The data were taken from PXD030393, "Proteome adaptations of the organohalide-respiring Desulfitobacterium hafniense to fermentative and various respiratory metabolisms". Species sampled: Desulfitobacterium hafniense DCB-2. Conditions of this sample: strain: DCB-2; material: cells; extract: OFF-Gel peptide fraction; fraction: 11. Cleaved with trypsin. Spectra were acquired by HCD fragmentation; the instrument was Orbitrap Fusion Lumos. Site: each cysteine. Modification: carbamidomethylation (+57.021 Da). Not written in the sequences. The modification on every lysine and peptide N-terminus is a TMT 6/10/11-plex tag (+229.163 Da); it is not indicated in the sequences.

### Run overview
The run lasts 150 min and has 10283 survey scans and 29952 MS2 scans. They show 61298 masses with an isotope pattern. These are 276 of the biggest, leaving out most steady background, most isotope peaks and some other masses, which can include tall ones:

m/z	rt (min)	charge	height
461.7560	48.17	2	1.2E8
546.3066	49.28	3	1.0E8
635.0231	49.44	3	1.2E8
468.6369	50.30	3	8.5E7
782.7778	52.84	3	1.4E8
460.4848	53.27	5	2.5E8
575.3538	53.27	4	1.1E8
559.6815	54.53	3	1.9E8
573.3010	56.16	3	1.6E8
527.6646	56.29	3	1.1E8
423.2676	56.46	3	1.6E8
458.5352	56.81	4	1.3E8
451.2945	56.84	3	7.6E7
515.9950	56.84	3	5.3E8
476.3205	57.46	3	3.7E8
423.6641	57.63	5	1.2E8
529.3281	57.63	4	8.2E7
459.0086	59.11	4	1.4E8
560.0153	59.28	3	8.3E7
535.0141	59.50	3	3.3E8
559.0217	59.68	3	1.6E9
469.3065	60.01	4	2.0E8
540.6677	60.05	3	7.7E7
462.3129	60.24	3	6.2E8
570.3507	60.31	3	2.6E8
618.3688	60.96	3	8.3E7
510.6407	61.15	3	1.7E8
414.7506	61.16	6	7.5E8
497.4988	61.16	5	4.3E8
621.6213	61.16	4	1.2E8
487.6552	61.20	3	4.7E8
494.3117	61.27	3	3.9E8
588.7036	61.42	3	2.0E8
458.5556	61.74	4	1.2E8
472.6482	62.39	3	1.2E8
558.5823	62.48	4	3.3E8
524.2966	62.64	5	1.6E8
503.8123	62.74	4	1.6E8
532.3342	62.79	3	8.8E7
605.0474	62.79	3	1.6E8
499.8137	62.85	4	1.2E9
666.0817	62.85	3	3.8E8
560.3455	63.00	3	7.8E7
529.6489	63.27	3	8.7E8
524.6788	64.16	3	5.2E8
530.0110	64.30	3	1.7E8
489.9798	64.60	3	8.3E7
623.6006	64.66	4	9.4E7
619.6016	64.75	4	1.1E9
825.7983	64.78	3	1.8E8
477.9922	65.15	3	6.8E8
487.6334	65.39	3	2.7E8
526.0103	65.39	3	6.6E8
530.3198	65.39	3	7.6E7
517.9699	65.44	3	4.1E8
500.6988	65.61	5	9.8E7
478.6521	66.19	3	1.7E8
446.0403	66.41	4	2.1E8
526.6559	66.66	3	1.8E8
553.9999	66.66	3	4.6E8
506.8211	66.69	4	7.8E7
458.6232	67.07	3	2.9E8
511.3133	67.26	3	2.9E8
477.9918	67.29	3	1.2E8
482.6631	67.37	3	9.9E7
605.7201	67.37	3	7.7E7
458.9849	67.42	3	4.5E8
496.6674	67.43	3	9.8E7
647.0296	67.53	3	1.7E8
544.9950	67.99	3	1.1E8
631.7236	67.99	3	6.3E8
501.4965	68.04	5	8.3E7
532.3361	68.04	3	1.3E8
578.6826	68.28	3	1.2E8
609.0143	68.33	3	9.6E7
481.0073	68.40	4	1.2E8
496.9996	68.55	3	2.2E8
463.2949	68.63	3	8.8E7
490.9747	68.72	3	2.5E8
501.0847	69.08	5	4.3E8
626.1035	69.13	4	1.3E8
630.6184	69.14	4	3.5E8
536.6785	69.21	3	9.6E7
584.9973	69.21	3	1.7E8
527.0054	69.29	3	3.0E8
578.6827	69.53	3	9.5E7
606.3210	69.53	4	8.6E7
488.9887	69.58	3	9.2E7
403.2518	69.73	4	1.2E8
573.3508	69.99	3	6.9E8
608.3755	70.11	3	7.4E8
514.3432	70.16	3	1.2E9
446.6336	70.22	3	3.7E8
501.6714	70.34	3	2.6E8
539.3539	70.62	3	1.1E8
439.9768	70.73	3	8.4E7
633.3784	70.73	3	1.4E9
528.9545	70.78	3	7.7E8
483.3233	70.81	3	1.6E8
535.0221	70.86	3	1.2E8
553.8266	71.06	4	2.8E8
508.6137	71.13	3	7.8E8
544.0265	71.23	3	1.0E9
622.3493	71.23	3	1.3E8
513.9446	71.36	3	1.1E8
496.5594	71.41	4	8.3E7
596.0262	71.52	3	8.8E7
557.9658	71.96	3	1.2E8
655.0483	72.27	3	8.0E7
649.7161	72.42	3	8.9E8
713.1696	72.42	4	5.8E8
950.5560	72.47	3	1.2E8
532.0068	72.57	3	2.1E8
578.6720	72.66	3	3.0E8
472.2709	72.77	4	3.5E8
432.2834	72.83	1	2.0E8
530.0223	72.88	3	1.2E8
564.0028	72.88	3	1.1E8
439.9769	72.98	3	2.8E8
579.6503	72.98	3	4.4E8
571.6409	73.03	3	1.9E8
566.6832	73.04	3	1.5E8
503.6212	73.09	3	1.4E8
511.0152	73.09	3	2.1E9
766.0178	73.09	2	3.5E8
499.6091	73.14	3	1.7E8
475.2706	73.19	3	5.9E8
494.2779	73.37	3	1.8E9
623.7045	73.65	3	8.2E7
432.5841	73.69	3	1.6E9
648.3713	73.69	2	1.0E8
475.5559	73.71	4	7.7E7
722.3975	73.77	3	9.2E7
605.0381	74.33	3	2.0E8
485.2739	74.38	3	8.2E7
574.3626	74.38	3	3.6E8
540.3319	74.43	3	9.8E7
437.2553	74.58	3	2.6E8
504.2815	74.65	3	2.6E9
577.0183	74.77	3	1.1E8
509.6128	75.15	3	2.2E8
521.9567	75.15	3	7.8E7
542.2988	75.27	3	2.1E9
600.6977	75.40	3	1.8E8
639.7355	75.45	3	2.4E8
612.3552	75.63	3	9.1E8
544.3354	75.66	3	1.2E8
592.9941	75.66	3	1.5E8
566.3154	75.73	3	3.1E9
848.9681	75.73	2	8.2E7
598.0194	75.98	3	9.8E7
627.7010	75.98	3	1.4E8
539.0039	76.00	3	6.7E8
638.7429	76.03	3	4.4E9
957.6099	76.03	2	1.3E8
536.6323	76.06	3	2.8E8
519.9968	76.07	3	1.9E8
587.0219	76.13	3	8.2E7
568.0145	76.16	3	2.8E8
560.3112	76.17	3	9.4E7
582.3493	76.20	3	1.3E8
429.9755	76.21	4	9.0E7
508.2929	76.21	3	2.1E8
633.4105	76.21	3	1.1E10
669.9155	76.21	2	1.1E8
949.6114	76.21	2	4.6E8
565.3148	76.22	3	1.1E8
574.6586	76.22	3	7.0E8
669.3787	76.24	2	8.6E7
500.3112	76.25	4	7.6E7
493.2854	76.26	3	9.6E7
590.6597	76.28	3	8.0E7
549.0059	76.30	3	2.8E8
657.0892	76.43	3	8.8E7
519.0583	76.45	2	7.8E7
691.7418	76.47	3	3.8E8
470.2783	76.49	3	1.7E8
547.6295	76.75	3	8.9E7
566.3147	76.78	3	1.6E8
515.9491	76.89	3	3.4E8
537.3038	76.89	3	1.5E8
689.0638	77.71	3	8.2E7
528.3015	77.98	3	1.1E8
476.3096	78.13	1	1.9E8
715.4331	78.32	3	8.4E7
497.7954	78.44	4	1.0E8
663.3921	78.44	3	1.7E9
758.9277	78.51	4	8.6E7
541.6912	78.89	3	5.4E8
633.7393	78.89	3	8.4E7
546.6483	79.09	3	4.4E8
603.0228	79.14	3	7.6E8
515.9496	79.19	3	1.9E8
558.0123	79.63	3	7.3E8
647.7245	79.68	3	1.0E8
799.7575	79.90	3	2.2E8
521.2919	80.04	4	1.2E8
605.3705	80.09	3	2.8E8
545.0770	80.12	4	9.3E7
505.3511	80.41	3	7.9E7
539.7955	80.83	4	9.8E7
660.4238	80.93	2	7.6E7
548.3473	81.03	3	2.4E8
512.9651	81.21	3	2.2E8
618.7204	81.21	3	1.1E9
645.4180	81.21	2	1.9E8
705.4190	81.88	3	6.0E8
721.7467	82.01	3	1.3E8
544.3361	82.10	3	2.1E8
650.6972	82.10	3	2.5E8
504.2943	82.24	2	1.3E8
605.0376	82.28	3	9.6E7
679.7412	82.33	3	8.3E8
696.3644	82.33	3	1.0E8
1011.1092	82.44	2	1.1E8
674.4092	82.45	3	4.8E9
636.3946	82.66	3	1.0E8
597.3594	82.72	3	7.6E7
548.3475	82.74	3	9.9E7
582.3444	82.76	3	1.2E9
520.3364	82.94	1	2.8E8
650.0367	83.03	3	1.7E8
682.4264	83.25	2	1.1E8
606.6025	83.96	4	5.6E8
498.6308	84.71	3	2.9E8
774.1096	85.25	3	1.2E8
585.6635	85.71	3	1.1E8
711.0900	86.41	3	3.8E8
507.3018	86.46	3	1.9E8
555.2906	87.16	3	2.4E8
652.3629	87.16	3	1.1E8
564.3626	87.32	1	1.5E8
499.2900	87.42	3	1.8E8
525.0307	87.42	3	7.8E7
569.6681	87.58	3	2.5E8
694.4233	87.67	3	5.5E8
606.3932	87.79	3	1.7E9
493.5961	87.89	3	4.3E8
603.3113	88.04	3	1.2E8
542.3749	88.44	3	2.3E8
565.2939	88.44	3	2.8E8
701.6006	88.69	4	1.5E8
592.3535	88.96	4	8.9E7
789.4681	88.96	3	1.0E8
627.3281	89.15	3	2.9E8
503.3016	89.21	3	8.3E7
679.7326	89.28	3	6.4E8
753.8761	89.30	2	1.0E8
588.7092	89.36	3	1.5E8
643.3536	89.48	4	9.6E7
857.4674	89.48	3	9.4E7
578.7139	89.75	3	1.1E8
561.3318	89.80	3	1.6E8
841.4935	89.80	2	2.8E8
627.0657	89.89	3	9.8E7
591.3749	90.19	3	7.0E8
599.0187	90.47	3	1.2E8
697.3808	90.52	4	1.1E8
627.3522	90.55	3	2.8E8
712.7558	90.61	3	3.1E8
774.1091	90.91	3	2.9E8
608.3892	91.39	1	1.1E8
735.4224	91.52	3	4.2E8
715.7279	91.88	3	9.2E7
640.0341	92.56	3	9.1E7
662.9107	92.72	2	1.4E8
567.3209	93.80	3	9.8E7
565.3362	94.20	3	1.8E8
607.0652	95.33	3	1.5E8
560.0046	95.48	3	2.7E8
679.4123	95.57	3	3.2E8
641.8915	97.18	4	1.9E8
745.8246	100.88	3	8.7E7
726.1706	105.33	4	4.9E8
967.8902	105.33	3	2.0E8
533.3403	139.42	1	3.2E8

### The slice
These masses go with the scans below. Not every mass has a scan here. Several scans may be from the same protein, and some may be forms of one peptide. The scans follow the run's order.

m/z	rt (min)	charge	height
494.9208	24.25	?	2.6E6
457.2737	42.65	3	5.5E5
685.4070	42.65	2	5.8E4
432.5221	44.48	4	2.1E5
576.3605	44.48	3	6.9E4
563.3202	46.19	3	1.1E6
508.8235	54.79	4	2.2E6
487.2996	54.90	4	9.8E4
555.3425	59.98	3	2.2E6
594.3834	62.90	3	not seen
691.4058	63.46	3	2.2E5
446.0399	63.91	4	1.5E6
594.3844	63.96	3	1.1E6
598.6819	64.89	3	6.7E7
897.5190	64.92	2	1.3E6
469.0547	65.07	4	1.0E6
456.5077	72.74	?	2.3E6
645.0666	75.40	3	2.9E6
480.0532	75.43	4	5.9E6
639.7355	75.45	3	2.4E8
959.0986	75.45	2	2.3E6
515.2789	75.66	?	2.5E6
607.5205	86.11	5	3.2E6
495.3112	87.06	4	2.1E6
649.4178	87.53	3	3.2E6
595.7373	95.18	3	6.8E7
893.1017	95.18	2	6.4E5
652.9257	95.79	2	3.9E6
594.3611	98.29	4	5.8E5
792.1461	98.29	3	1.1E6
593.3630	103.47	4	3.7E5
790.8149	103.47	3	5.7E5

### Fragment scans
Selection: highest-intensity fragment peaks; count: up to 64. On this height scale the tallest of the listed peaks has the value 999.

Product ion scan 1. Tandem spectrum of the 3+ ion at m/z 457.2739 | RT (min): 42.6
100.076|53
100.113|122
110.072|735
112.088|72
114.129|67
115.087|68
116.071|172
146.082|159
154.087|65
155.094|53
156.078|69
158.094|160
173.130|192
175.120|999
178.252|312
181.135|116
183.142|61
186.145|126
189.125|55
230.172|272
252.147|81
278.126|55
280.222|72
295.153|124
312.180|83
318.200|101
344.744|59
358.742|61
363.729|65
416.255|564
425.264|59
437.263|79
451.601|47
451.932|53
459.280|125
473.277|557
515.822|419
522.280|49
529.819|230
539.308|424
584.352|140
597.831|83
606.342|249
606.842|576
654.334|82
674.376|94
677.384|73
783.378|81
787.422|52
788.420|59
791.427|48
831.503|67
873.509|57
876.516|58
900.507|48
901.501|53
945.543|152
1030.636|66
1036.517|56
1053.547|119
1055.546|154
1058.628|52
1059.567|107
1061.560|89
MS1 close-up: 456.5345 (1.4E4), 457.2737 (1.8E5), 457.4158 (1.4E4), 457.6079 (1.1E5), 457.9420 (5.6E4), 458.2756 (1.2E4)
Shortlist: {"KEDNLHR": "firm"}
Source protein: Ribonuclease Y (rny, Q24W62)
Peak identities: 110.072 -> Imm-H, 112.088 -> Imm-R-NH3, 158.094 -> y1-NH3, 175.120 -> y1, 230.172 -> tag ion, 295.153 -> y2-NH3, 312.180 -> y2, 358.742 -> b2++, 416.255 -> b3++, 425.264 -> y3, 451.601 -> precursor-NH3+++, 451.932 -> precursor-NH3+++ isotope, 473.277 -> b4++, 522.280 -> y4-NH3, 529.819 -> b5++, 539.308 -> y4, 654.334 -> y5, 783.378 -> y6, 831.503 -> b3, 945.543 -> b4, 1030.636 -> a5, 1058.628 -> b5

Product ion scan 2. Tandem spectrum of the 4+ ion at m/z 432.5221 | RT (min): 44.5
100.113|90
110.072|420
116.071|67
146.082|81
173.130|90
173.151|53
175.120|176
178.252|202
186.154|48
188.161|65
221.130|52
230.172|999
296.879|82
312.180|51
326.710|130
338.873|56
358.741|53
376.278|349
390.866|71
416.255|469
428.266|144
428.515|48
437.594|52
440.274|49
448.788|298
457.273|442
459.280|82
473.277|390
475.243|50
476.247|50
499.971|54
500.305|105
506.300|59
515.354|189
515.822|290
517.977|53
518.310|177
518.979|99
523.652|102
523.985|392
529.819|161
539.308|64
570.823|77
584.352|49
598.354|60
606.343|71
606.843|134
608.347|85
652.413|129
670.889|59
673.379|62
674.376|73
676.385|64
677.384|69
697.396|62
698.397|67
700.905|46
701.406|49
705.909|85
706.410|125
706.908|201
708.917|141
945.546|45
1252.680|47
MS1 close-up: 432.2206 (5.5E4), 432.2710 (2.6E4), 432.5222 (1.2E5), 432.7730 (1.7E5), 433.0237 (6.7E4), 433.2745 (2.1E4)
Against scan 1, the neutral mass is about 357.26 Da heavier. The peaks in common include that scan's b2++, b3++, b4, b4++ and b5++.
Shortlist: {"KEDNLHRK": "firm"}
Source protein: Ribonuclease Y (rny, Q24W62)
Peak identities: 110.072 -> Imm-H, 230.172 -> tag ion, 326.710 -> y3-NH3++, 358.741 -> b2++, 376.278 -> y1, 416.255 -> b3++, 428.266 -> precursor-NH3++++, 428.515 -> precursor-NH3++++ isotope, 440.274 -> y5-NH3++, 448.788 -> y5++, 473.277 -> b4++, 506.300 -> y6++, 515.354 -> y2-NH3, 529.819 -> b5++, 570.823 -> y7++, 598.354 -> b6++, 652.413 -> y3-NH3, 945.546 -> b4

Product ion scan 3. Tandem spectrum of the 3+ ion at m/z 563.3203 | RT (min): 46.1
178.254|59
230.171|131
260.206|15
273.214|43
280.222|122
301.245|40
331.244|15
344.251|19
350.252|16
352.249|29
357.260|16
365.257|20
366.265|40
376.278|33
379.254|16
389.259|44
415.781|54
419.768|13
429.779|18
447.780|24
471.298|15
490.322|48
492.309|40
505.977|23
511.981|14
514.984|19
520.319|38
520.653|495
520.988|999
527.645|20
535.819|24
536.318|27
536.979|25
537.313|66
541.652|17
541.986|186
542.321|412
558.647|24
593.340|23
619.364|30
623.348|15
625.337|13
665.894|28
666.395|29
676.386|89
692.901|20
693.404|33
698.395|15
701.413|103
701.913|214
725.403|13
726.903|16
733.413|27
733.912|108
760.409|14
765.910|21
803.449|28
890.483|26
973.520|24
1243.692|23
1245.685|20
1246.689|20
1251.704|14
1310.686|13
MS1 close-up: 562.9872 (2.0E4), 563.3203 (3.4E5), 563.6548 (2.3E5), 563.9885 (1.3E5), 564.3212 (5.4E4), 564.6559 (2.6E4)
Shortlist: no confident match

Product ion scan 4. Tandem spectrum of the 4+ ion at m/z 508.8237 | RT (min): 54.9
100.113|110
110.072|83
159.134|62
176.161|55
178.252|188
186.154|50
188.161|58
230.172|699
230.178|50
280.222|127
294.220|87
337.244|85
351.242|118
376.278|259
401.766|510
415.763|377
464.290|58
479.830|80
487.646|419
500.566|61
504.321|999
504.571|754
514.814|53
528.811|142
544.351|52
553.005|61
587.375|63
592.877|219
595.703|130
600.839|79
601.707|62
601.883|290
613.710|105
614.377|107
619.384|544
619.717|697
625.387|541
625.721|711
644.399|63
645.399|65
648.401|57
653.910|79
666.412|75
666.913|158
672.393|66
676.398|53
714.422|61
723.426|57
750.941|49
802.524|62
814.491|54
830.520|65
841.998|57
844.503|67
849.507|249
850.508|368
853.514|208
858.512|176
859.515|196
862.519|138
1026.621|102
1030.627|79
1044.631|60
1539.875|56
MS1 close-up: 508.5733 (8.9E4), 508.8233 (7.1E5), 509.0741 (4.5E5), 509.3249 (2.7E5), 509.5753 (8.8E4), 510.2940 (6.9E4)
Shortlist: no reliable match

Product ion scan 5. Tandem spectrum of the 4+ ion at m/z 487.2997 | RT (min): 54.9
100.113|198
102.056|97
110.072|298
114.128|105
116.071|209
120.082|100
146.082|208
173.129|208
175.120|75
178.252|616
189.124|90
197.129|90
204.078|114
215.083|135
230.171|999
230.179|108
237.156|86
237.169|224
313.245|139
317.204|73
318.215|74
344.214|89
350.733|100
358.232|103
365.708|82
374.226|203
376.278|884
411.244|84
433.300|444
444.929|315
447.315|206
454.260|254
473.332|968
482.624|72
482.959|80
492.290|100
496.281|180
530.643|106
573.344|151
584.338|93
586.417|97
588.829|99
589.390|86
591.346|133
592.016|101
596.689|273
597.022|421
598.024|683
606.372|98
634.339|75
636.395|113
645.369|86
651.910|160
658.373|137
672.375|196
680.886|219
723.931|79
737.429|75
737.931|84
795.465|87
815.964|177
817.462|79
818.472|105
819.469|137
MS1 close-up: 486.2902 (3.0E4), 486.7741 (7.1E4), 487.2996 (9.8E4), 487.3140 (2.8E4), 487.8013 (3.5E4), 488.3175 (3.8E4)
Shortlist: {"SRQESKGELPK": "good"}
Source protein: DNA-directed DNA polymerase (Dhaf_0050, B8FY14)
Peak identities: 102.056 -> Imm-E, 230.171 -> tag ion, 237.156 -> b2++, 237.169 -> y2++, 317.204 -> b1, 358.232 -> y4++, 365.708 -> b4++, 376.278 -> y1, 411.244 -> b7+++, 454.260 -> b8+++, 473.332 -> y2, 584.338 -> b3-NH3, 586.417 -> y3, 672.375 -> b8-NH3++, 680.886 -> b8++, 737.429 -> b9++, 737.931 -> b9++ isotope

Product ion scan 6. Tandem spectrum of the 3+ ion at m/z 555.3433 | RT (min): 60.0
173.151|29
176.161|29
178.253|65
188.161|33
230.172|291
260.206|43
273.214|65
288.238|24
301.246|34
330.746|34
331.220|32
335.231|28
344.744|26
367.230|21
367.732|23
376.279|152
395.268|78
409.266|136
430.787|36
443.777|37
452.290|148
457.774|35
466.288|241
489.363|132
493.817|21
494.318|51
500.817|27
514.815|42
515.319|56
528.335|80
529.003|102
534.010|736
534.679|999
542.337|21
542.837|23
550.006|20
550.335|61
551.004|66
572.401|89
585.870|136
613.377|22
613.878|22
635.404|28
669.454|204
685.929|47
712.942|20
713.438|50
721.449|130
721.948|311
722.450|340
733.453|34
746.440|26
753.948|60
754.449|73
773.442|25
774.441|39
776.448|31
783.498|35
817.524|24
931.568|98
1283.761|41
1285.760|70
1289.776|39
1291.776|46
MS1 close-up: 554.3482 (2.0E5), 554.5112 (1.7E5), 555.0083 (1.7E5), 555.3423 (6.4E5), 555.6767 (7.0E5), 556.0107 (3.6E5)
Shortlist: {"TKENPM[Oxidation]IK": "firm"}
Source protein: DNA-directed DNA polymerase (Dhaf_0050, B8FY14)
Peak identities: 230.172 -> tag ion, 331.220 -> b1, 335.231 -> y4-CH4SO++, 344.744 -> b2++, 367.230 -> y4++, 376.279 -> y1, 409.266 -> b3++, 457.774 -> b4-NH3++, 466.288 -> b4++, 489.363 -> y2, 514.815 -> b5++, 534.010 -> precursor-CH4SO+++, 572.401 -> y3-CH4SO, 669.454 -> y4-CH4SO, 733.453 -> y4, 783.498 -> y5-CH4SO, 817.524 -> b3, 931.568 -> b4

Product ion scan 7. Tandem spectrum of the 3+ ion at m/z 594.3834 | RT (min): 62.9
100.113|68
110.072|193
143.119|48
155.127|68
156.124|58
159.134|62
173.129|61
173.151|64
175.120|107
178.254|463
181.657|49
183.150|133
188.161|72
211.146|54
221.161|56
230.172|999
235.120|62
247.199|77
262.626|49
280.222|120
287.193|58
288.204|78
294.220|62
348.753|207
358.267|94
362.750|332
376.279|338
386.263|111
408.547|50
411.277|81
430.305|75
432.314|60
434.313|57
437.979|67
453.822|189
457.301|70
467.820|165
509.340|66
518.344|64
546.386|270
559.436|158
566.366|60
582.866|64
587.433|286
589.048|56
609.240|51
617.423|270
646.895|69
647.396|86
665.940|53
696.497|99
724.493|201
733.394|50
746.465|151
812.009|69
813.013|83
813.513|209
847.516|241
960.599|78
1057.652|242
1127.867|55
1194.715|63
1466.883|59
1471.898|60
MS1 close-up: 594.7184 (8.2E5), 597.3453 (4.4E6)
Shortlist: {"KHPLTEAGIK": "firm"}
Source protein: Probable transaldolase (tal, B8FZ81)
Peak identities: 110.072 -> Imm-H, 183.150 -> internal-PL-CO, 211.146 -> internal-PL, 230.172 -> tag ion, 235.120 -> internal-HP, 294.220 -> b1++, 358.267 -> y1-H2O, 362.750 -> b2++, 376.279 -> y1, 411.277 -> b3++, 467.820 -> b4++, 509.340 -> b5-H2O++, 518.344 -> b5++, 546.386 -> y3, 559.436 -> a1, 582.866 -> b6++, 587.433 -> b1, 617.423 -> y4, 646.895 -> b8++, 647.396 -> b8++ isotope, 696.497 -> a2, 724.493 -> b2, 746.465 -> y5, 847.516 -> y6, 960.599 -> y7, 1057.652 -> y8, 1194.715 -> y9

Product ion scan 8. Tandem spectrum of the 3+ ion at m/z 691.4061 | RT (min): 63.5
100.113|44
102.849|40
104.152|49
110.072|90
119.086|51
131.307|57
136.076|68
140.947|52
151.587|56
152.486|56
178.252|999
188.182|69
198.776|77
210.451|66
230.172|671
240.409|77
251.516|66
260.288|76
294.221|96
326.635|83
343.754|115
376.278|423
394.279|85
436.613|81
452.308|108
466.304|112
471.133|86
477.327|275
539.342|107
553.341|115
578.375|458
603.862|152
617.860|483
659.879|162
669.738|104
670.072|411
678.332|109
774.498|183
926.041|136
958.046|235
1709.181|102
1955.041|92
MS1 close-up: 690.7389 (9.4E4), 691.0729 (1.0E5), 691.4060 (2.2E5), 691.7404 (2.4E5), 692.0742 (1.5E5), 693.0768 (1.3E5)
Shortlist: {"KVTGSSSEM[Oxidation]LTTK": "firm"}
Source protein: AMP-dependent synthetase/ligase domain-containing protein (Dhaf_3140, B8G0A2)
Peak identities: 230.172 -> tag ion, 294.221 -> b1++, 343.754 -> b2++, 376.278 -> y1, 394.279 -> b3++, 466.304 -> b5++, 477.327 -> y2, 553.341 -> b7++, 578.375 -> y3, 617.860 -> b8++, 670.072 -> precursor-CH4SO+++, 774.498 -> y5-CH4SO

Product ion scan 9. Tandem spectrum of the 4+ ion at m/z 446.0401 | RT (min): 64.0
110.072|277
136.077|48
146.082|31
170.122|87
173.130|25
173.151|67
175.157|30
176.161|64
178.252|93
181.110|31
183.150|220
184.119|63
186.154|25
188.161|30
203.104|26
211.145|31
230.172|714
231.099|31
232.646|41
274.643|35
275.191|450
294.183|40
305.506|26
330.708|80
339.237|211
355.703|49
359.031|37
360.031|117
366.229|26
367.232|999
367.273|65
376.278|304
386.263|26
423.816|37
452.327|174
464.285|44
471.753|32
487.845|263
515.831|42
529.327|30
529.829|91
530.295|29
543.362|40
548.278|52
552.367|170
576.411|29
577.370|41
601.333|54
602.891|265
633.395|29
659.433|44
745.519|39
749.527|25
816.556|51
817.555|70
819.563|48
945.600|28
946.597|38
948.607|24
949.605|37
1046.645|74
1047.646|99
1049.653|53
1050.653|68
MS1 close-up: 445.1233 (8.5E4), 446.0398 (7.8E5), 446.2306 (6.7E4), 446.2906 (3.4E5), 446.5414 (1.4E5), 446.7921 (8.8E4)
Shortlist: {"HPLTEAGIKK": "firm"}
Source protein: Probable transaldolase (tal, B8FZ81)
Peak identities: 110.072 -> Imm-H, 183.150 -> internal-PL-CO, 184.119 -> b1++, 203.104 -> internal-TE-CO, 211.145 -> internal-PL, 230.172 -> tag ion, 231.099 -> internal-TE, 232.646 -> b2++, 330.708 -> b4-H2O++, 339.237 -> a1, 367.232 -> b1, 367.273 -> y2++, 376.278 -> y1, 423.816 -> y3++, 452.327 -> y4++, 464.285 -> b2, 487.845 -> y5++, 543.362 -> y6-H2O++, 552.367 -> y6++, 577.370 -> b3, 602.891 -> y7++, 659.433 -> y8++

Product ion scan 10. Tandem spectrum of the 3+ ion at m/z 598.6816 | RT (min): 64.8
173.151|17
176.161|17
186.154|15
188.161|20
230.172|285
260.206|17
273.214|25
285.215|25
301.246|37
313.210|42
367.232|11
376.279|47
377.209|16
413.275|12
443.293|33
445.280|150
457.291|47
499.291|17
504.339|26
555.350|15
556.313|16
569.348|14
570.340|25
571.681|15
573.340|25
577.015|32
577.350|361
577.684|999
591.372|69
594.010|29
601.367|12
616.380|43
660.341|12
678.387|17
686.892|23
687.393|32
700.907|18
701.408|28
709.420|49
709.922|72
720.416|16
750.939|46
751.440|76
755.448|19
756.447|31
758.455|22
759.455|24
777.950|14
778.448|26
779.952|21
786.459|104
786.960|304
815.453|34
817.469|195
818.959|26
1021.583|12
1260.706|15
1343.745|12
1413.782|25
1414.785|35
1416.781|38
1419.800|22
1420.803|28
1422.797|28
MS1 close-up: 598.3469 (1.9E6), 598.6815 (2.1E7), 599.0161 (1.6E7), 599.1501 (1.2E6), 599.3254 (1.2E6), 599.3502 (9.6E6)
Shortlist: {"M[Oxidation]WGKPESQK": "good"}
Source protein: Polymer-forming cytoskeletal protein (Dhaf_4436, B8FVN9)
Peak identities: 230.172 -> tag ion, 376.279 -> y1, 377.209 -> b1, 499.291 -> b2-CH4SO, 504.339 -> y2, 556.313 -> b3-CH4SO, 577.350 -> precursor-CH4SO+++, 591.372 -> y3, 616.380 -> y7++, 700.907 -> y8-NH3++, 701.408 -> y8-NH3++ isotope, 709.420 -> y8++, 709.922 -> y8++ isotope, 720.416 -> y4, 817.469 -> y5

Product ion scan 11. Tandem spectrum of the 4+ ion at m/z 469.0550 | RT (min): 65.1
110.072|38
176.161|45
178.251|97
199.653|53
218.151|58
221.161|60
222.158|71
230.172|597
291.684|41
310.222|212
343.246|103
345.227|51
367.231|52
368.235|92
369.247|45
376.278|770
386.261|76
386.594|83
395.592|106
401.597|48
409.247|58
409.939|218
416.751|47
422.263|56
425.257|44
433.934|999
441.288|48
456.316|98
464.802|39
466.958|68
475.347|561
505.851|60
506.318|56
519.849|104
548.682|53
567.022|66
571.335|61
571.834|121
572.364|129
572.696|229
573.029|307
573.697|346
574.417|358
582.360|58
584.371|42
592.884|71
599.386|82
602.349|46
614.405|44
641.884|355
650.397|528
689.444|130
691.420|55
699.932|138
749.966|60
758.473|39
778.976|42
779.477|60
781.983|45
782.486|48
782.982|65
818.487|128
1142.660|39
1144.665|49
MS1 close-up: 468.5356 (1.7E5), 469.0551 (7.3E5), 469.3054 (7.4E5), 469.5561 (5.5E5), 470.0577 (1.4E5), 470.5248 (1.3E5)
Shortlist: {"RVNKVEDVVK": "firm"}
Source protein: 4-hydroxy-3-methylbut-2-enyl diphosphate reductase (ispH, B8G2Q3)
Peak identities: 230.172 -> tag ion, 291.684 -> b3-NH3++, 345.227 -> y4++, 376.278 -> y1, 395.592 -> b6+++, 433.934 -> b7+++, 464.802 -> precursor-NH3++++, 466.958 -> b8+++, 475.347 -> y2, 519.849 -> b5-NH3++, 574.417 -> y3, 582.360 -> b3-NH3, 584.371 -> b6-NH3++, 592.884 -> b6++, 599.386 -> b3, 641.884 -> b7-NH3++, 650.397 -> b7++, 689.444 -> y4, 691.420 -> b8-NH3++, 699.932 -> b8++, 818.487 -> y5

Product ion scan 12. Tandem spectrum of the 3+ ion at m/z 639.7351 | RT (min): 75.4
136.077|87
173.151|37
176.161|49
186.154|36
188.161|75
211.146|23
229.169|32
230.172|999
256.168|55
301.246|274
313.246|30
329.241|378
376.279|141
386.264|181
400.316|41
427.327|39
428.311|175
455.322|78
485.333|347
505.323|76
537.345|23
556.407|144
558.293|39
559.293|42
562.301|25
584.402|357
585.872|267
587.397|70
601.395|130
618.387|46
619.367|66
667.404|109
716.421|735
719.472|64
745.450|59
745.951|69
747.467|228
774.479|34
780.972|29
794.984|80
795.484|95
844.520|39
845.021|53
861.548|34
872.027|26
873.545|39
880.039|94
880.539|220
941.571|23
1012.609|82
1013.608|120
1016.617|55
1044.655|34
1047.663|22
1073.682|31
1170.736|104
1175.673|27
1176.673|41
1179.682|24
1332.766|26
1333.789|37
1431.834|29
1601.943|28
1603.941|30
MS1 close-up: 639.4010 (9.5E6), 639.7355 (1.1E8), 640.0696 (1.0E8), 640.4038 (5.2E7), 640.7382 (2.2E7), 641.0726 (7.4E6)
Shortlist: {"VVGVYPKPNEK": "firm"}
Source protein: Transcription termination/antitermination protein NusA (nusA, B8FR09)
Peak identities: 136.077 -> Imm-Y, 230.172 -> tag ion, 256.168 -> internal-VGV, 301.246 -> a1, 329.241 -> b1, 376.279 -> y1, 400.316 -> a2, 427.327 -> internal-PK-CO, 428.311 -> b2, 455.322 -> internal-PK, 485.333 -> b3, 505.323 -> y2, 537.345 -> y5++, 556.407 -> a4, 584.402 -> b4, 585.872 -> y6++, 601.395 -> b7++, 618.387 -> internal-YPK, 619.367 -> y3, 667.404 -> y7++, 716.421 -> y4, 719.472 -> a5, 745.450 -> y9++, 745.951 -> y9++ isotope, 747.467 -> b5, 794.984 -> y10++, 795.484 -> y10++ isotope, 844.520 -> b6, 1073.682 -> y5, 1170.736 -> y6, 1333.789 -> y7

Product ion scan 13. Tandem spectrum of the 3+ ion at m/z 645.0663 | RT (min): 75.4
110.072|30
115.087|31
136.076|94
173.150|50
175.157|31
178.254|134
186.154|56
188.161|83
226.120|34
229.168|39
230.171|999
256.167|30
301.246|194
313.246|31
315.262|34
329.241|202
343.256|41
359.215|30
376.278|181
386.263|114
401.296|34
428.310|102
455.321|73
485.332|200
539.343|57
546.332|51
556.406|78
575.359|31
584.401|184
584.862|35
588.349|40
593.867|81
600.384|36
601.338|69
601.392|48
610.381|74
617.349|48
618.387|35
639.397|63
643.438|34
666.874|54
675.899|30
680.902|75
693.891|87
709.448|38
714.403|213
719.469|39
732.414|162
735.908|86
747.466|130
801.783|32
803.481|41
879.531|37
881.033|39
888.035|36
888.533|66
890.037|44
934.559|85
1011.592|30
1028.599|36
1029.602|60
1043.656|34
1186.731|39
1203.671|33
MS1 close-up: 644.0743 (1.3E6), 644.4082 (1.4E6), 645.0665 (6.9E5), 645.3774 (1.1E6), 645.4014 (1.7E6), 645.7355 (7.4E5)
Relative to scan 12, the neutral mass is about 15.99 Da heavier. Recurring here: scan 12's b1, b2, b3, b4, b5, b7++ and y1. Moved by the same mass, divided by the ion's charge: that scan's y4 to 732.414, y6 to 1186.731, y6++ to 593.867.
Shortlist: {"VVGVYPKP[Oxidation]NEK": "fair"}
Source protein: Transcription termination/antitermination protein NusA (nusA, B8FR09), if the peptide is right
Peak identities: 136.076 -> Imm-Y, 230.171 -> tag ion, 256.167 -> internal-VGV, 301.246 -> a1, 329.241 -> b1, 376.278 -> y1, 428.310 -> b2, 485.332 -> b3, 556.406 -> a4, 584.401 -> b4, 584.862 -> y6-H2O++, 593.867 -> y6++, 601.392 -> b7++, 618.387 -> internal-YPK, 639.397 -> precursor-NH3+++, 714.403 -> y4-H2O, 719.469 -> a5, 732.414 -> y4, 747.466 -> b5, 1186.731 -> y6

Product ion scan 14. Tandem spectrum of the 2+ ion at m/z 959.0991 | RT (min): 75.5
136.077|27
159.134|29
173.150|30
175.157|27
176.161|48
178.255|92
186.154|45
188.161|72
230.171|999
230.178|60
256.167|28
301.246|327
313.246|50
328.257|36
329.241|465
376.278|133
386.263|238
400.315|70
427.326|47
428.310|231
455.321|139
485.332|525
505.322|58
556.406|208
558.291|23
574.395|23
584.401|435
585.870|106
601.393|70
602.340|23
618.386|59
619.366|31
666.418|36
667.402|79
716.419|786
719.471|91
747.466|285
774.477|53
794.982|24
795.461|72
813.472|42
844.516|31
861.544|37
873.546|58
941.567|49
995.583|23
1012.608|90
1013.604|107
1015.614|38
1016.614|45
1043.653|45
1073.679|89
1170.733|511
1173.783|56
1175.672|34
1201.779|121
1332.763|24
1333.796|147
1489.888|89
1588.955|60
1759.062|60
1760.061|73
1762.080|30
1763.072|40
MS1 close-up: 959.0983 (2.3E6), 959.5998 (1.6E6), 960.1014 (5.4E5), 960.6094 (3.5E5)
Same neutral mass as scan 12, at another charge and at about the same time. Recurring here: that scan's y3, y4, y5, y6, y6++, y7, y7++ and y10++.
Shortlist: {"VVGVYPKPNEK": "firm"}
Source protein: Transcription termination/antitermination protein NusA (nusA, B8FR09)
Peak identities: 136.077 -> Imm-Y, 230.171 -> tag ion, 256.167 -> internal-VGV, 301.246 -> a1, 329.241 -> b1, 376.278 -> y1, 400.315 -> a2, 427.326 -> internal-PK-CO, 428.310 -> b2, 455.321 -> internal-PK, 485.332 -> b3, 505.322 -> y2, 556.406 -> a4, 584.401 -> b4, 585.870 -> y6++, 601.393 -> b7++, 602.340 -> y3-NH3, 618.386 -> internal-YPK, 619.366 -> y3, 666.418 -> internal-PKPN, 667.402 -> y7++, 716.419 -> y4, 719.471 -> a5, 747.466 -> b5, 794.982 -> y10++, 795.461 -> internal-PKPNE, 844.516 -> b6, 1073.679 -> y5, 1170.733 -> y6, 1173.783 -> a7, 1201.779 -> b7, 1333.796 -> y7, 1489.888 -> y9, 1588.955 -> y10

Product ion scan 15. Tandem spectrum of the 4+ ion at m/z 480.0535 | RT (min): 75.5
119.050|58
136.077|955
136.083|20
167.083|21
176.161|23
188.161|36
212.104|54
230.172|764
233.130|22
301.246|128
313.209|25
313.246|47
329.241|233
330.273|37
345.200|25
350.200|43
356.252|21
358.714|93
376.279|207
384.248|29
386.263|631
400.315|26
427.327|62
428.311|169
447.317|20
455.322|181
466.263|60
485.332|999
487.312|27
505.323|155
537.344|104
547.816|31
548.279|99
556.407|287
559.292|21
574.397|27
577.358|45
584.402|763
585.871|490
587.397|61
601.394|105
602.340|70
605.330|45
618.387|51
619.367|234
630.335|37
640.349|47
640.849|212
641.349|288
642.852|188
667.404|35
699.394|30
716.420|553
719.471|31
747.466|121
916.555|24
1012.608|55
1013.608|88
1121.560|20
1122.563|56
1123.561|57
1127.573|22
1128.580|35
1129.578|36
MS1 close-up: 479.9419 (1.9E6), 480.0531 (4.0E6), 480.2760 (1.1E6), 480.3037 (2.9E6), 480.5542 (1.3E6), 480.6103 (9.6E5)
The same neutral mass as scan 14, in a different charge state and at about the same time. Recurring here: scan 14's b5, b7++, y1, y2, y3, y4, y6++ and y7++.
Shortlist: {"VVGVYPKPNEK": "firm"}
Source protein: Transcription termination/antitermination protein NusA (nusA, B8FR09)
Peak identities: 136.077 -> Imm-Y, 212.104 -> internal-PN, 230.172 -> tag ion, 301.246 -> a1, 329.241 -> b1, 350.200 -> y4-NH3++, 358.714 -> y4++, 376.279 -> y1, 400.315 -> a2, 427.327 -> internal-PK-CO, 428.311 -> b2, 455.322 -> internal-PK, 485.332 -> b3, 487.312 -> y2-H2O, 505.323 -> y2, 537.344 -> y5++, 556.407 -> a4, 577.358 -> y6-NH3++, 584.402 -> b4, 585.871 -> y6++, 601.394 -> b7++, 602.340 -> y3-NH3, 618.387 -> internal-YPK, 619.367 -> y3, 667.404 -> y7++, 699.394 -> y4-NH3, 716.420 -> y4, 719.471 -> a5, 747.466 -> b5

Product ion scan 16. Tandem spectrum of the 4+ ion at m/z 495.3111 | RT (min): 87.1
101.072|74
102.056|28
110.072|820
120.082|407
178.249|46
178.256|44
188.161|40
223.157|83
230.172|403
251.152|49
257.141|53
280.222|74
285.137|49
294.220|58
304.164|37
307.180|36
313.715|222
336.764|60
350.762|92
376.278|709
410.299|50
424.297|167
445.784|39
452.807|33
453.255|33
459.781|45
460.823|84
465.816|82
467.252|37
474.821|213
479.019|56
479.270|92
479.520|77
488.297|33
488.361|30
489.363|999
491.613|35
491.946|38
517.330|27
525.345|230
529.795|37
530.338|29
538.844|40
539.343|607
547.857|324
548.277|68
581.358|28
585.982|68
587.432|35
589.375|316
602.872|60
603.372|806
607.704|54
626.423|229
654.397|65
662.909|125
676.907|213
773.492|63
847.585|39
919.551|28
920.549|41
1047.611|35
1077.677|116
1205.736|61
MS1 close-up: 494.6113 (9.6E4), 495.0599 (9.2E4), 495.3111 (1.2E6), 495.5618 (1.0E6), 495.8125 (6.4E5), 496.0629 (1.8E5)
Shortlist: {"KIFTEQFHLK": "firm"}
Source protein: GMP synthase [glutamine-hydrolyzing] (guaA, B8FNW7)
Peak identities: 101.072 -> Imm-Q, 102.056 -> Imm-E, 110.072 -> Imm-H, 120.082 -> Imm-F, 223.157 -> internal-HL-CO, 230.172 -> tag ion, 251.152 -> internal-HL, 257.141 -> internal-FH-CO, 285.137 -> internal-FH, 294.220 -> b1++, 313.715 -> y3++, 350.762 -> b2++, 376.278 -> y1, 424.297 -> b3++, 465.816 -> b4-H2O++, 474.821 -> b4++, 489.363 -> y2, 530.338 -> b5-H2O++, 539.343 -> b5++, 587.432 -> b1, 603.372 -> b6++, 626.423 -> y3, 676.907 -> b7++, 773.492 -> y4, 847.585 -> b3, 1077.677 -> b5, 1205.736 -> b6

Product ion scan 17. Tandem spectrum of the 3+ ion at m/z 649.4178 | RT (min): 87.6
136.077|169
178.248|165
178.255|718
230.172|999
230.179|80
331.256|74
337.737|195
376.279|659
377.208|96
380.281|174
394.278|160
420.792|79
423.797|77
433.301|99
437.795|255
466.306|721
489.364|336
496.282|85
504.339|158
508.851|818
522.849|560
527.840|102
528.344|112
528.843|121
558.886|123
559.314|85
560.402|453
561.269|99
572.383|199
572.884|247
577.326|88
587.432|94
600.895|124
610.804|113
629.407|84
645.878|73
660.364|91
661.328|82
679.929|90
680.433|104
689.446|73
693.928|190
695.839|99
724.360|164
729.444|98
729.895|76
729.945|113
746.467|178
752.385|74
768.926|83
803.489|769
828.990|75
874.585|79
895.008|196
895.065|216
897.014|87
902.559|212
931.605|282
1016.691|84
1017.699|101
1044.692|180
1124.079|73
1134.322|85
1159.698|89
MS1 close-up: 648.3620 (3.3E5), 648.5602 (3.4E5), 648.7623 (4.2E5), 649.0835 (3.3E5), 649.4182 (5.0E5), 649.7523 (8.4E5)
Shortlist: {"KSLSGLVGGEALK": "firm"}
Source protein: L-serine dehydratase (Dhaf_3835, B8FS63)
Peak identities: 230.172 -> tag ion, 337.737 -> b2++, 376.279 -> y1, 394.278 -> b3++, 437.795 -> b4++, 466.306 -> b5++, 489.364 -> y2, 522.849 -> b6++, 560.402 -> y3, 572.383 -> b7++, 572.884 -> b7++ isotope, 587.432 -> b1, 600.895 -> b8++, 629.407 -> b9++, 689.446 -> y4, 693.928 -> b10++, 729.444 -> b11++, 729.945 -> b11++ isotope, 746.467 -> y5, 803.489 -> y6, 874.585 -> b4, 902.559 -> y7, 931.605 -> b5, 1016.691 -> a6, 1017.699 -> a6 isotope, 1044.692 -> b6, 1159.698 -> y10

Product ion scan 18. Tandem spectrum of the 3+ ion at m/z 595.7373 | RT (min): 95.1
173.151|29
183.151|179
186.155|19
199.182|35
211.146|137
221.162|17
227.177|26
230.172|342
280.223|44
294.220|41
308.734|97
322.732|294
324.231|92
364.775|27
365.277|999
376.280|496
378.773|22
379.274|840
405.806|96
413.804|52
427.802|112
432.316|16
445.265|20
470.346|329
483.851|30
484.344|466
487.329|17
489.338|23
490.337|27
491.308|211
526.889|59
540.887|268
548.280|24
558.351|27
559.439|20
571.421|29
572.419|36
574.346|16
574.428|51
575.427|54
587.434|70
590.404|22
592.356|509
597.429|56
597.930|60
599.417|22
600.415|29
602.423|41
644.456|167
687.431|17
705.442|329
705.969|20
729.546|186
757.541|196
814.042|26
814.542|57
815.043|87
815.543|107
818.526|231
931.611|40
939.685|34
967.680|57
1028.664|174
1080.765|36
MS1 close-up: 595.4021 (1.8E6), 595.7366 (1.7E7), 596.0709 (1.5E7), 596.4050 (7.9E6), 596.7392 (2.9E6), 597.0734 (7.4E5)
Shortlist: {"KGIPILLTDK": "firm"}
Source protein: Ig domain protein group 2 domain protein (Dhaf_4476, B8FWI0)
Peak identities: 183.151 -> internal-IP-CO, 199.182 -> internal-IL-CO, 211.146 -> internal-IP, 227.177 -> internal-IL, 230.172 -> tag ion, 294.220 -> b1++, 322.732 -> b2++, 324.231 -> internal-IPI, 376.280 -> y1, 379.274 -> b3++, 427.802 -> b4++, 484.344 -> b5++, 491.308 -> y2, 540.887 -> b6++, 559.439 -> a1, 574.346 -> y3-H2O, 587.434 -> b1, 592.356 -> y3, 597.429 -> b7++, 597.930 -> b7++ isotope, 644.456 -> b2, 687.431 -> y4-H2O, 705.442 -> y4, 729.546 -> a3, 757.541 -> b3, 818.526 -> y5, 931.611 -> y6, 939.685 -> a5, 967.680 -> b5, 1028.664 -> y7, 1080.765 -> b6

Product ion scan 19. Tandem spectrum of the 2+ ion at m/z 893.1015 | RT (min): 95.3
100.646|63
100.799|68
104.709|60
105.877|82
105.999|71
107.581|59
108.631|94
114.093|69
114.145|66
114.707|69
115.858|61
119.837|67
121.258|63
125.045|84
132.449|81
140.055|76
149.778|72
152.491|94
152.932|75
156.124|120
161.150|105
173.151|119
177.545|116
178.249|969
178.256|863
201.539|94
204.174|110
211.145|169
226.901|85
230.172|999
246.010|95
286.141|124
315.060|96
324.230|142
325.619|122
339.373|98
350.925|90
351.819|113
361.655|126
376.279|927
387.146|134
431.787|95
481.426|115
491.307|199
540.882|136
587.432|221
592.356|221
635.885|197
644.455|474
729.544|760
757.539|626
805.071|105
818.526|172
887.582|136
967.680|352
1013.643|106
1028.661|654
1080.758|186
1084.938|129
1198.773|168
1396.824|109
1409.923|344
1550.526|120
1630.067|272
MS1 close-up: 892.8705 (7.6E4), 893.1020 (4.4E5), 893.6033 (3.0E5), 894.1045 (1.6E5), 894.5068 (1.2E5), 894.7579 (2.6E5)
Same neutral mass as scan 18, at another charge and at about the same time. Recurring here: scan 18's b5, b6, b6++, y1, y2, y3, y5 and y7.
Shortlist: {"KGIPILLTDK": "firm"}
Source protein: Ig domain protein group 2 domain protein (Dhaf_4476, B8FWI0)
Peak identities: 211.145 -> internal-IP, 230.172 -> tag ion, 324.230 -> internal-IPI, 376.279 -> y1, 491.307 -> y2, 540.882 -> b6++, 587.432 -> b1, 592.356 -> y3, 644.455 -> b2, 729.544 -> a3, 757.539 -> b3, 818.526 -> y5, 967.680 -> b5, 1028.661 -> y7, 1080.758 -> b6, 1198.773 -> y9, 1409.923 -> b9

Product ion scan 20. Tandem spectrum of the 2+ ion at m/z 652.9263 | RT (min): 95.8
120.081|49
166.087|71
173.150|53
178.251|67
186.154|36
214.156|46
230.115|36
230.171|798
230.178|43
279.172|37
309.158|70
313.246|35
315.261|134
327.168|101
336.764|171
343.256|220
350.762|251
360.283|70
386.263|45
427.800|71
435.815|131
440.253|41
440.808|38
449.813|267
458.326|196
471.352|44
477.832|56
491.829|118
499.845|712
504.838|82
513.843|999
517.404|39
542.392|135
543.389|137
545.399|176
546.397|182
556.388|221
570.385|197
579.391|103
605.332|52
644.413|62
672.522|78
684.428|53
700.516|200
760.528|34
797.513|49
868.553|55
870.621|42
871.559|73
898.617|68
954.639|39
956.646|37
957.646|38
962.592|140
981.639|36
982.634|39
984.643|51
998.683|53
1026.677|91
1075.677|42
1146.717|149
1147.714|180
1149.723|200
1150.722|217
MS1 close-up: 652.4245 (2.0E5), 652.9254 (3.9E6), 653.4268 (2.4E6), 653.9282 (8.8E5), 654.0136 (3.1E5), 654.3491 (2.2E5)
Shortlist: {"LKPTQIF": "good"}
Source protein: Ig domain protein group 2 domain protein (Dhaf_4476, B8FWI0)
Peak identities: 120.081 -> Imm-F, 166.087 -> y1, 230.171 -> tag ion, 279.172 -> y2, 309.158 -> internal-PTQ-H2O, 315.261 -> a1, 327.168 -> internal-PTQ, 343.256 -> b1, 440.253 -> internal-PTQI, 440.808 -> b4-H2O++, 449.813 -> b4++, 504.838 -> b5-H2O++, 513.843 -> b5++, 570.385 -> b6++, 605.332 -> y5, 644.413 -> precursor-NH3++, 672.522 -> a2, 684.428 -> internal-KPTQ, 700.516 -> b2, 870.621 -> a4, 898.617 -> b4, 962.592 -> y6, 998.683 -> a5, 1026.677 -> b5

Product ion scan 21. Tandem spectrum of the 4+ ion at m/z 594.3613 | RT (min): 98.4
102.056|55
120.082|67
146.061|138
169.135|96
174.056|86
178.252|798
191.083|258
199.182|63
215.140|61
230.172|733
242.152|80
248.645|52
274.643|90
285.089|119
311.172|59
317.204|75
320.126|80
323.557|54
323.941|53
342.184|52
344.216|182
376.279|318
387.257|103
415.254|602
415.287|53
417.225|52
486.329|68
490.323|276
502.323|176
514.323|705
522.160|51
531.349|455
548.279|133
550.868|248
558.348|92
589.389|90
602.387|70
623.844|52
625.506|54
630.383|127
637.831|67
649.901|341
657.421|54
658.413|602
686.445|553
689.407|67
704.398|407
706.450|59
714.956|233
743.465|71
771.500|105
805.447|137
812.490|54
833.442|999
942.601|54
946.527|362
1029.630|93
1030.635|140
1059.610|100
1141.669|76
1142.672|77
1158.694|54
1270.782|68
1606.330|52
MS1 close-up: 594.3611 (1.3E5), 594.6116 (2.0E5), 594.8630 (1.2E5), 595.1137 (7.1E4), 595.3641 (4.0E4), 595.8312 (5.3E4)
Shortlist: {"NAVW[Trp->Kynurenin]ELLQSGKPVNK": "good"}
Source protein: RNA methyltransferase, TrmH family, group 3 (Dhaf_0401, B8G1U5)
Peak identities: 102.056 -> Imm-E, 230.172 -> tag ion, 242.152 -> internal-LQ, 311.172 -> internal-PVN, 320.126 -> internal-W[Trp->Kynurenin]E, 344.216 -> b1, 376.279 -> y1, 387.257 -> a2, 415.254 -> b2, 415.287 -> internal-GK, 486.329 -> a3, 490.323 -> y2, 502.323 -> internal-SGK, 514.323 -> b3, 550.868 -> y6++, 589.389 -> y3, 630.383 -> internal-QSGK, 649.901 -> y8-NH3++, 658.413 -> y8++, 686.445 -> y4, 704.398 -> b4, 706.450 -> y9-NH3++, 714.956 -> y9++, 771.500 -> y10++, 805.447 -> a5, 833.442 -> b5, 946.527 -> b6, 1059.610 -> b7

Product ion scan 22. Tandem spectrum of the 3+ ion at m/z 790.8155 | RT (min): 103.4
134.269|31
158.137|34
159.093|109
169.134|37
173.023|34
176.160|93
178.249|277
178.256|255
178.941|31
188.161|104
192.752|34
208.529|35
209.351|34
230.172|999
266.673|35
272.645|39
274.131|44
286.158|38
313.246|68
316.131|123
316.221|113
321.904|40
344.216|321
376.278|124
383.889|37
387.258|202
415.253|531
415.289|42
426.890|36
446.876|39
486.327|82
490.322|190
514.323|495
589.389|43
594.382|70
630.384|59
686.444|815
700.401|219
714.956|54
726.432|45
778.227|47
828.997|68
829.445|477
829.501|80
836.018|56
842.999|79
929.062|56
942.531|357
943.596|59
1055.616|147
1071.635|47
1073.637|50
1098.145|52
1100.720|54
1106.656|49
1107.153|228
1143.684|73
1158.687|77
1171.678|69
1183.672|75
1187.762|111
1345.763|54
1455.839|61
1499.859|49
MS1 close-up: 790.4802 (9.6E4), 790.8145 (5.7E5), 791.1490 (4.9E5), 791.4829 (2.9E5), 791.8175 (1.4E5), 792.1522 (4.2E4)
Relative to scan 21, this peptide measures about 3.99 Da lighter. The peaks in common include that scan's b1, b2, b3, y1, y2, y3, y4 and y9++. Moved by the same mass: that scan's b4 to 700.401, b5 to 829.445, b6 to 942.531, b7 to 1055.616.
Shortlist: {"NAVWELLQSGKPVNK": "firm"}
Source protein: RNA methyltransferase, TrmH family, group 3 (Dhaf_0401, B8G1U5)
Peak identities: 159.093 -> Imm-W, 230.172 -> tag ion, 286.158 -> internal-VW, 316.131 -> internal-WE, 316.221 -> a1, 344.216 -> b1, 376.278 -> y1, 387.258 -> a2, 415.253 -> b2, 415.289 -> internal-GK, 486.327 -> a3, 490.322 -> y2, 514.323 -> b3, 589.389 -> y3, 594.382 -> y7++, 630.384 -> internal-QSGK, 686.444 -> y4, 700.401 -> b4, 714.956 -> y9++, 829.445 -> b5, 836.018 -> y11++, 842.999 -> b11++, 929.062 -> y12++, 942.531 -> b6, 1055.616 -> b7, 1100.720 -> y6, 1183.672 -> b8, 1187.762 -> y7

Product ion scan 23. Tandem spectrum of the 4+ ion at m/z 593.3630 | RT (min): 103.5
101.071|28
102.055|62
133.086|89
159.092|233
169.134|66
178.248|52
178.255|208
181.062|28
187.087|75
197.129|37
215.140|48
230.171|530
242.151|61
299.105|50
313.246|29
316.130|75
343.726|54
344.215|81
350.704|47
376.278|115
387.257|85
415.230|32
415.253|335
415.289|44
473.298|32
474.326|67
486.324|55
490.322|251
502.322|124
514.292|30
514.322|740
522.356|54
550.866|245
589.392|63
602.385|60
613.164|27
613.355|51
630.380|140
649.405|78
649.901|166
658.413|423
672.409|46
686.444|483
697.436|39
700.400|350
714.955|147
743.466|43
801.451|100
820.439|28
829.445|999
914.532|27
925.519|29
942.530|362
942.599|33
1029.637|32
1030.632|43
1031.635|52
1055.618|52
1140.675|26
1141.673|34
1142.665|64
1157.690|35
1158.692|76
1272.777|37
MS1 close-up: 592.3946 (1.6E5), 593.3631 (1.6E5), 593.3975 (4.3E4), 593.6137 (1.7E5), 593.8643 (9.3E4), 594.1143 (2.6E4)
The same neutral mass as scan 22, in a different charge state and at about the same time. Shared peaks include that scan's b5, b6, b7, y1, y2, y3, y4 and y9++.
Shortlist: {"NAVWELLQSGKPVNK": "firm"}
Source protein: RNA methyltransferase, TrmH family, group 3 (Dhaf_0401, B8G1U5)
Peak identities: 101.071 -> Imm-Q, 102.055 -> Imm-E, 159.092 -> Imm-W, 169.134 -> internal-PV-CO, 197.129 -> internal-PV, 230.171 -> tag ion, 242.151 -> internal-LQ, 316.130 -> internal-WE, 343.726 -> y4++, 344.215 -> b1, 376.278 -> y1, 387.257 -> a2, 415.253 -> b2, 415.289 -> internal-GK, 473.298 -> y2-NH3, 486.324 -> a3, 490.322 -> y2, 502.322 -> internal-SGK, 514.322 -> b3, 522.356 -> y5++, 550.866 -> y6++, 589.392 -> y3, 630.380 -> internal-QSGK, 649.405 -> y8-H2O++, 649.901 -> y8-NH3++, 658.413 -> y8++, 672.409 -> a4, 686.444 -> y4, 700.400 -> b4, 714.955 -> y9++, 801.451 -> a5, 829.445 -> b5, 914.532 -> a6, 942.530 -> b6, 1055.618 -> b7

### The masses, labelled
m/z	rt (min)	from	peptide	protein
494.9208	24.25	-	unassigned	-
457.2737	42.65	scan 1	KEDNLHR	rny
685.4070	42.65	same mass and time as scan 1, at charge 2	KEDNLHR	rny
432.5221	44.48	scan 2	KEDNLHRK	rny
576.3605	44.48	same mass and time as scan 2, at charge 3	KEDNLHRK	rny
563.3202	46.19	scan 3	unassigned	-
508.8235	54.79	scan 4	unassigned	-
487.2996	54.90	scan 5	SRQESKGELPK	DNA-directed DNA polymerase (B8FY14)
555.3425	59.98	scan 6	TKENPM[Oxidation]IK	DNA-directed DNA polymerase (B8FY14)
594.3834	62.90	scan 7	KHPLTEAGIK	tal
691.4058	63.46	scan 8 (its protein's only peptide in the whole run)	KVTGSSSEM[Oxidation]LTTK	AMP-dependent synthetase/ligase domain-containing protein (B8G0A2) (rests on one peptide)
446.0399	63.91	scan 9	HPLTEAGIKK	tal
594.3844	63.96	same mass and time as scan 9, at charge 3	HPLTEAGIKK	tal
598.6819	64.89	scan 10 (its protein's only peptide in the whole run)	M[Oxidation]WGKPESQK	Polymer-forming cytoskeletal protein (B8FVN9) (rests on one peptide)
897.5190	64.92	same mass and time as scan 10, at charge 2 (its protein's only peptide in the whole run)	M[Oxidation]WGKPESQK	Polymer-forming cytoskeletal protein (B8FVN9) (rests on one peptide)
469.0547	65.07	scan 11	RVNKVEDVVK	ispH
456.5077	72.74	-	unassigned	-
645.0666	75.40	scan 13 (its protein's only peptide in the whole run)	VVGVYPKP[Oxidation]NEK (uncertain)	nusA, if the peptide is right (rests on one peptide)
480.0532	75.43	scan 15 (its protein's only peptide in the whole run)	VVGVYPKPNEK	nusA (rests on one peptide)
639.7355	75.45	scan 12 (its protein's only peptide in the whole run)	VVGVYPKPNEK	nusA (rests on one peptide)
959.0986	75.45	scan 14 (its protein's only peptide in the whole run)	VVGVYPKPNEK	nusA (rests on one peptide)
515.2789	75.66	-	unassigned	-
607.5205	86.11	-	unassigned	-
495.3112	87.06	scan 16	KIFTEQFHLK	guaA
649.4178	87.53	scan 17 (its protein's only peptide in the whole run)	KSLSGLVGGEALK	L-serine dehydratase (B8FS63) (rests on one peptide)
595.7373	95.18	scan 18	KGIPILLTDK	Ig domain protein group 2 domain protein (B8FWI0)
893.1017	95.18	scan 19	KGIPILLTDK	Ig domain protein group 2 domain protein (B8FWI0)
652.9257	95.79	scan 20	LKPTQIF	Ig domain protein group 2 domain protein (B8FWI0)
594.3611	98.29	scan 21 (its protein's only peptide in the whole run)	NAVW[Trp->Kynurenin]ELLQSGKPVNK	RNA methyltransferase, TrmH family, group 3 (B8G1U5) (rests on one peptide)
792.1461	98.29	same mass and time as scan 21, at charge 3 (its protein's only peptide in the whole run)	NAVW[Trp->Kynurenin]ELLQSGKPVNK	RNA methyltransferase, TrmH family, group 3 (B8G1U5) (rests on one peptide)
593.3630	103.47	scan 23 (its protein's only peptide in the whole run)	NAVWELLQSGKPVNK	RNA methyltransferase, TrmH family, group 3 (B8G1U5) (rests on one peptide)
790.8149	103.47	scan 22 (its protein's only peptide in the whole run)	NAVWELLQSGKPVNK	RNA methyltransferase, TrmH family, group 3 (B8G1U5) (rests on one peptide)

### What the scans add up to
- Scans 1 and 2: 2 peptides of Ribonuclease Y (rny, Q24W62). These scans cover residues 119-126 of its 524 residues.
- Scans 5 and 6: 2 peptides of DNA-directed DNA polymerase (Dhaf_0050, B8FY14). These scans cover residues 388-398 and 532-539 of its 554 residues.
- Scans 7 and 9: 2 peptides of Probable transaldolase (tal, B8FZ81). These scans cover residues 194-204 of its 213 residues.
- Scans 18, 19 and 20: 2 peptides of Ig domain protein group 2 domain protein (Dhaf_4476, B8FWI0). These scans cover residues 347-353 and 423-432 of its 570 residues.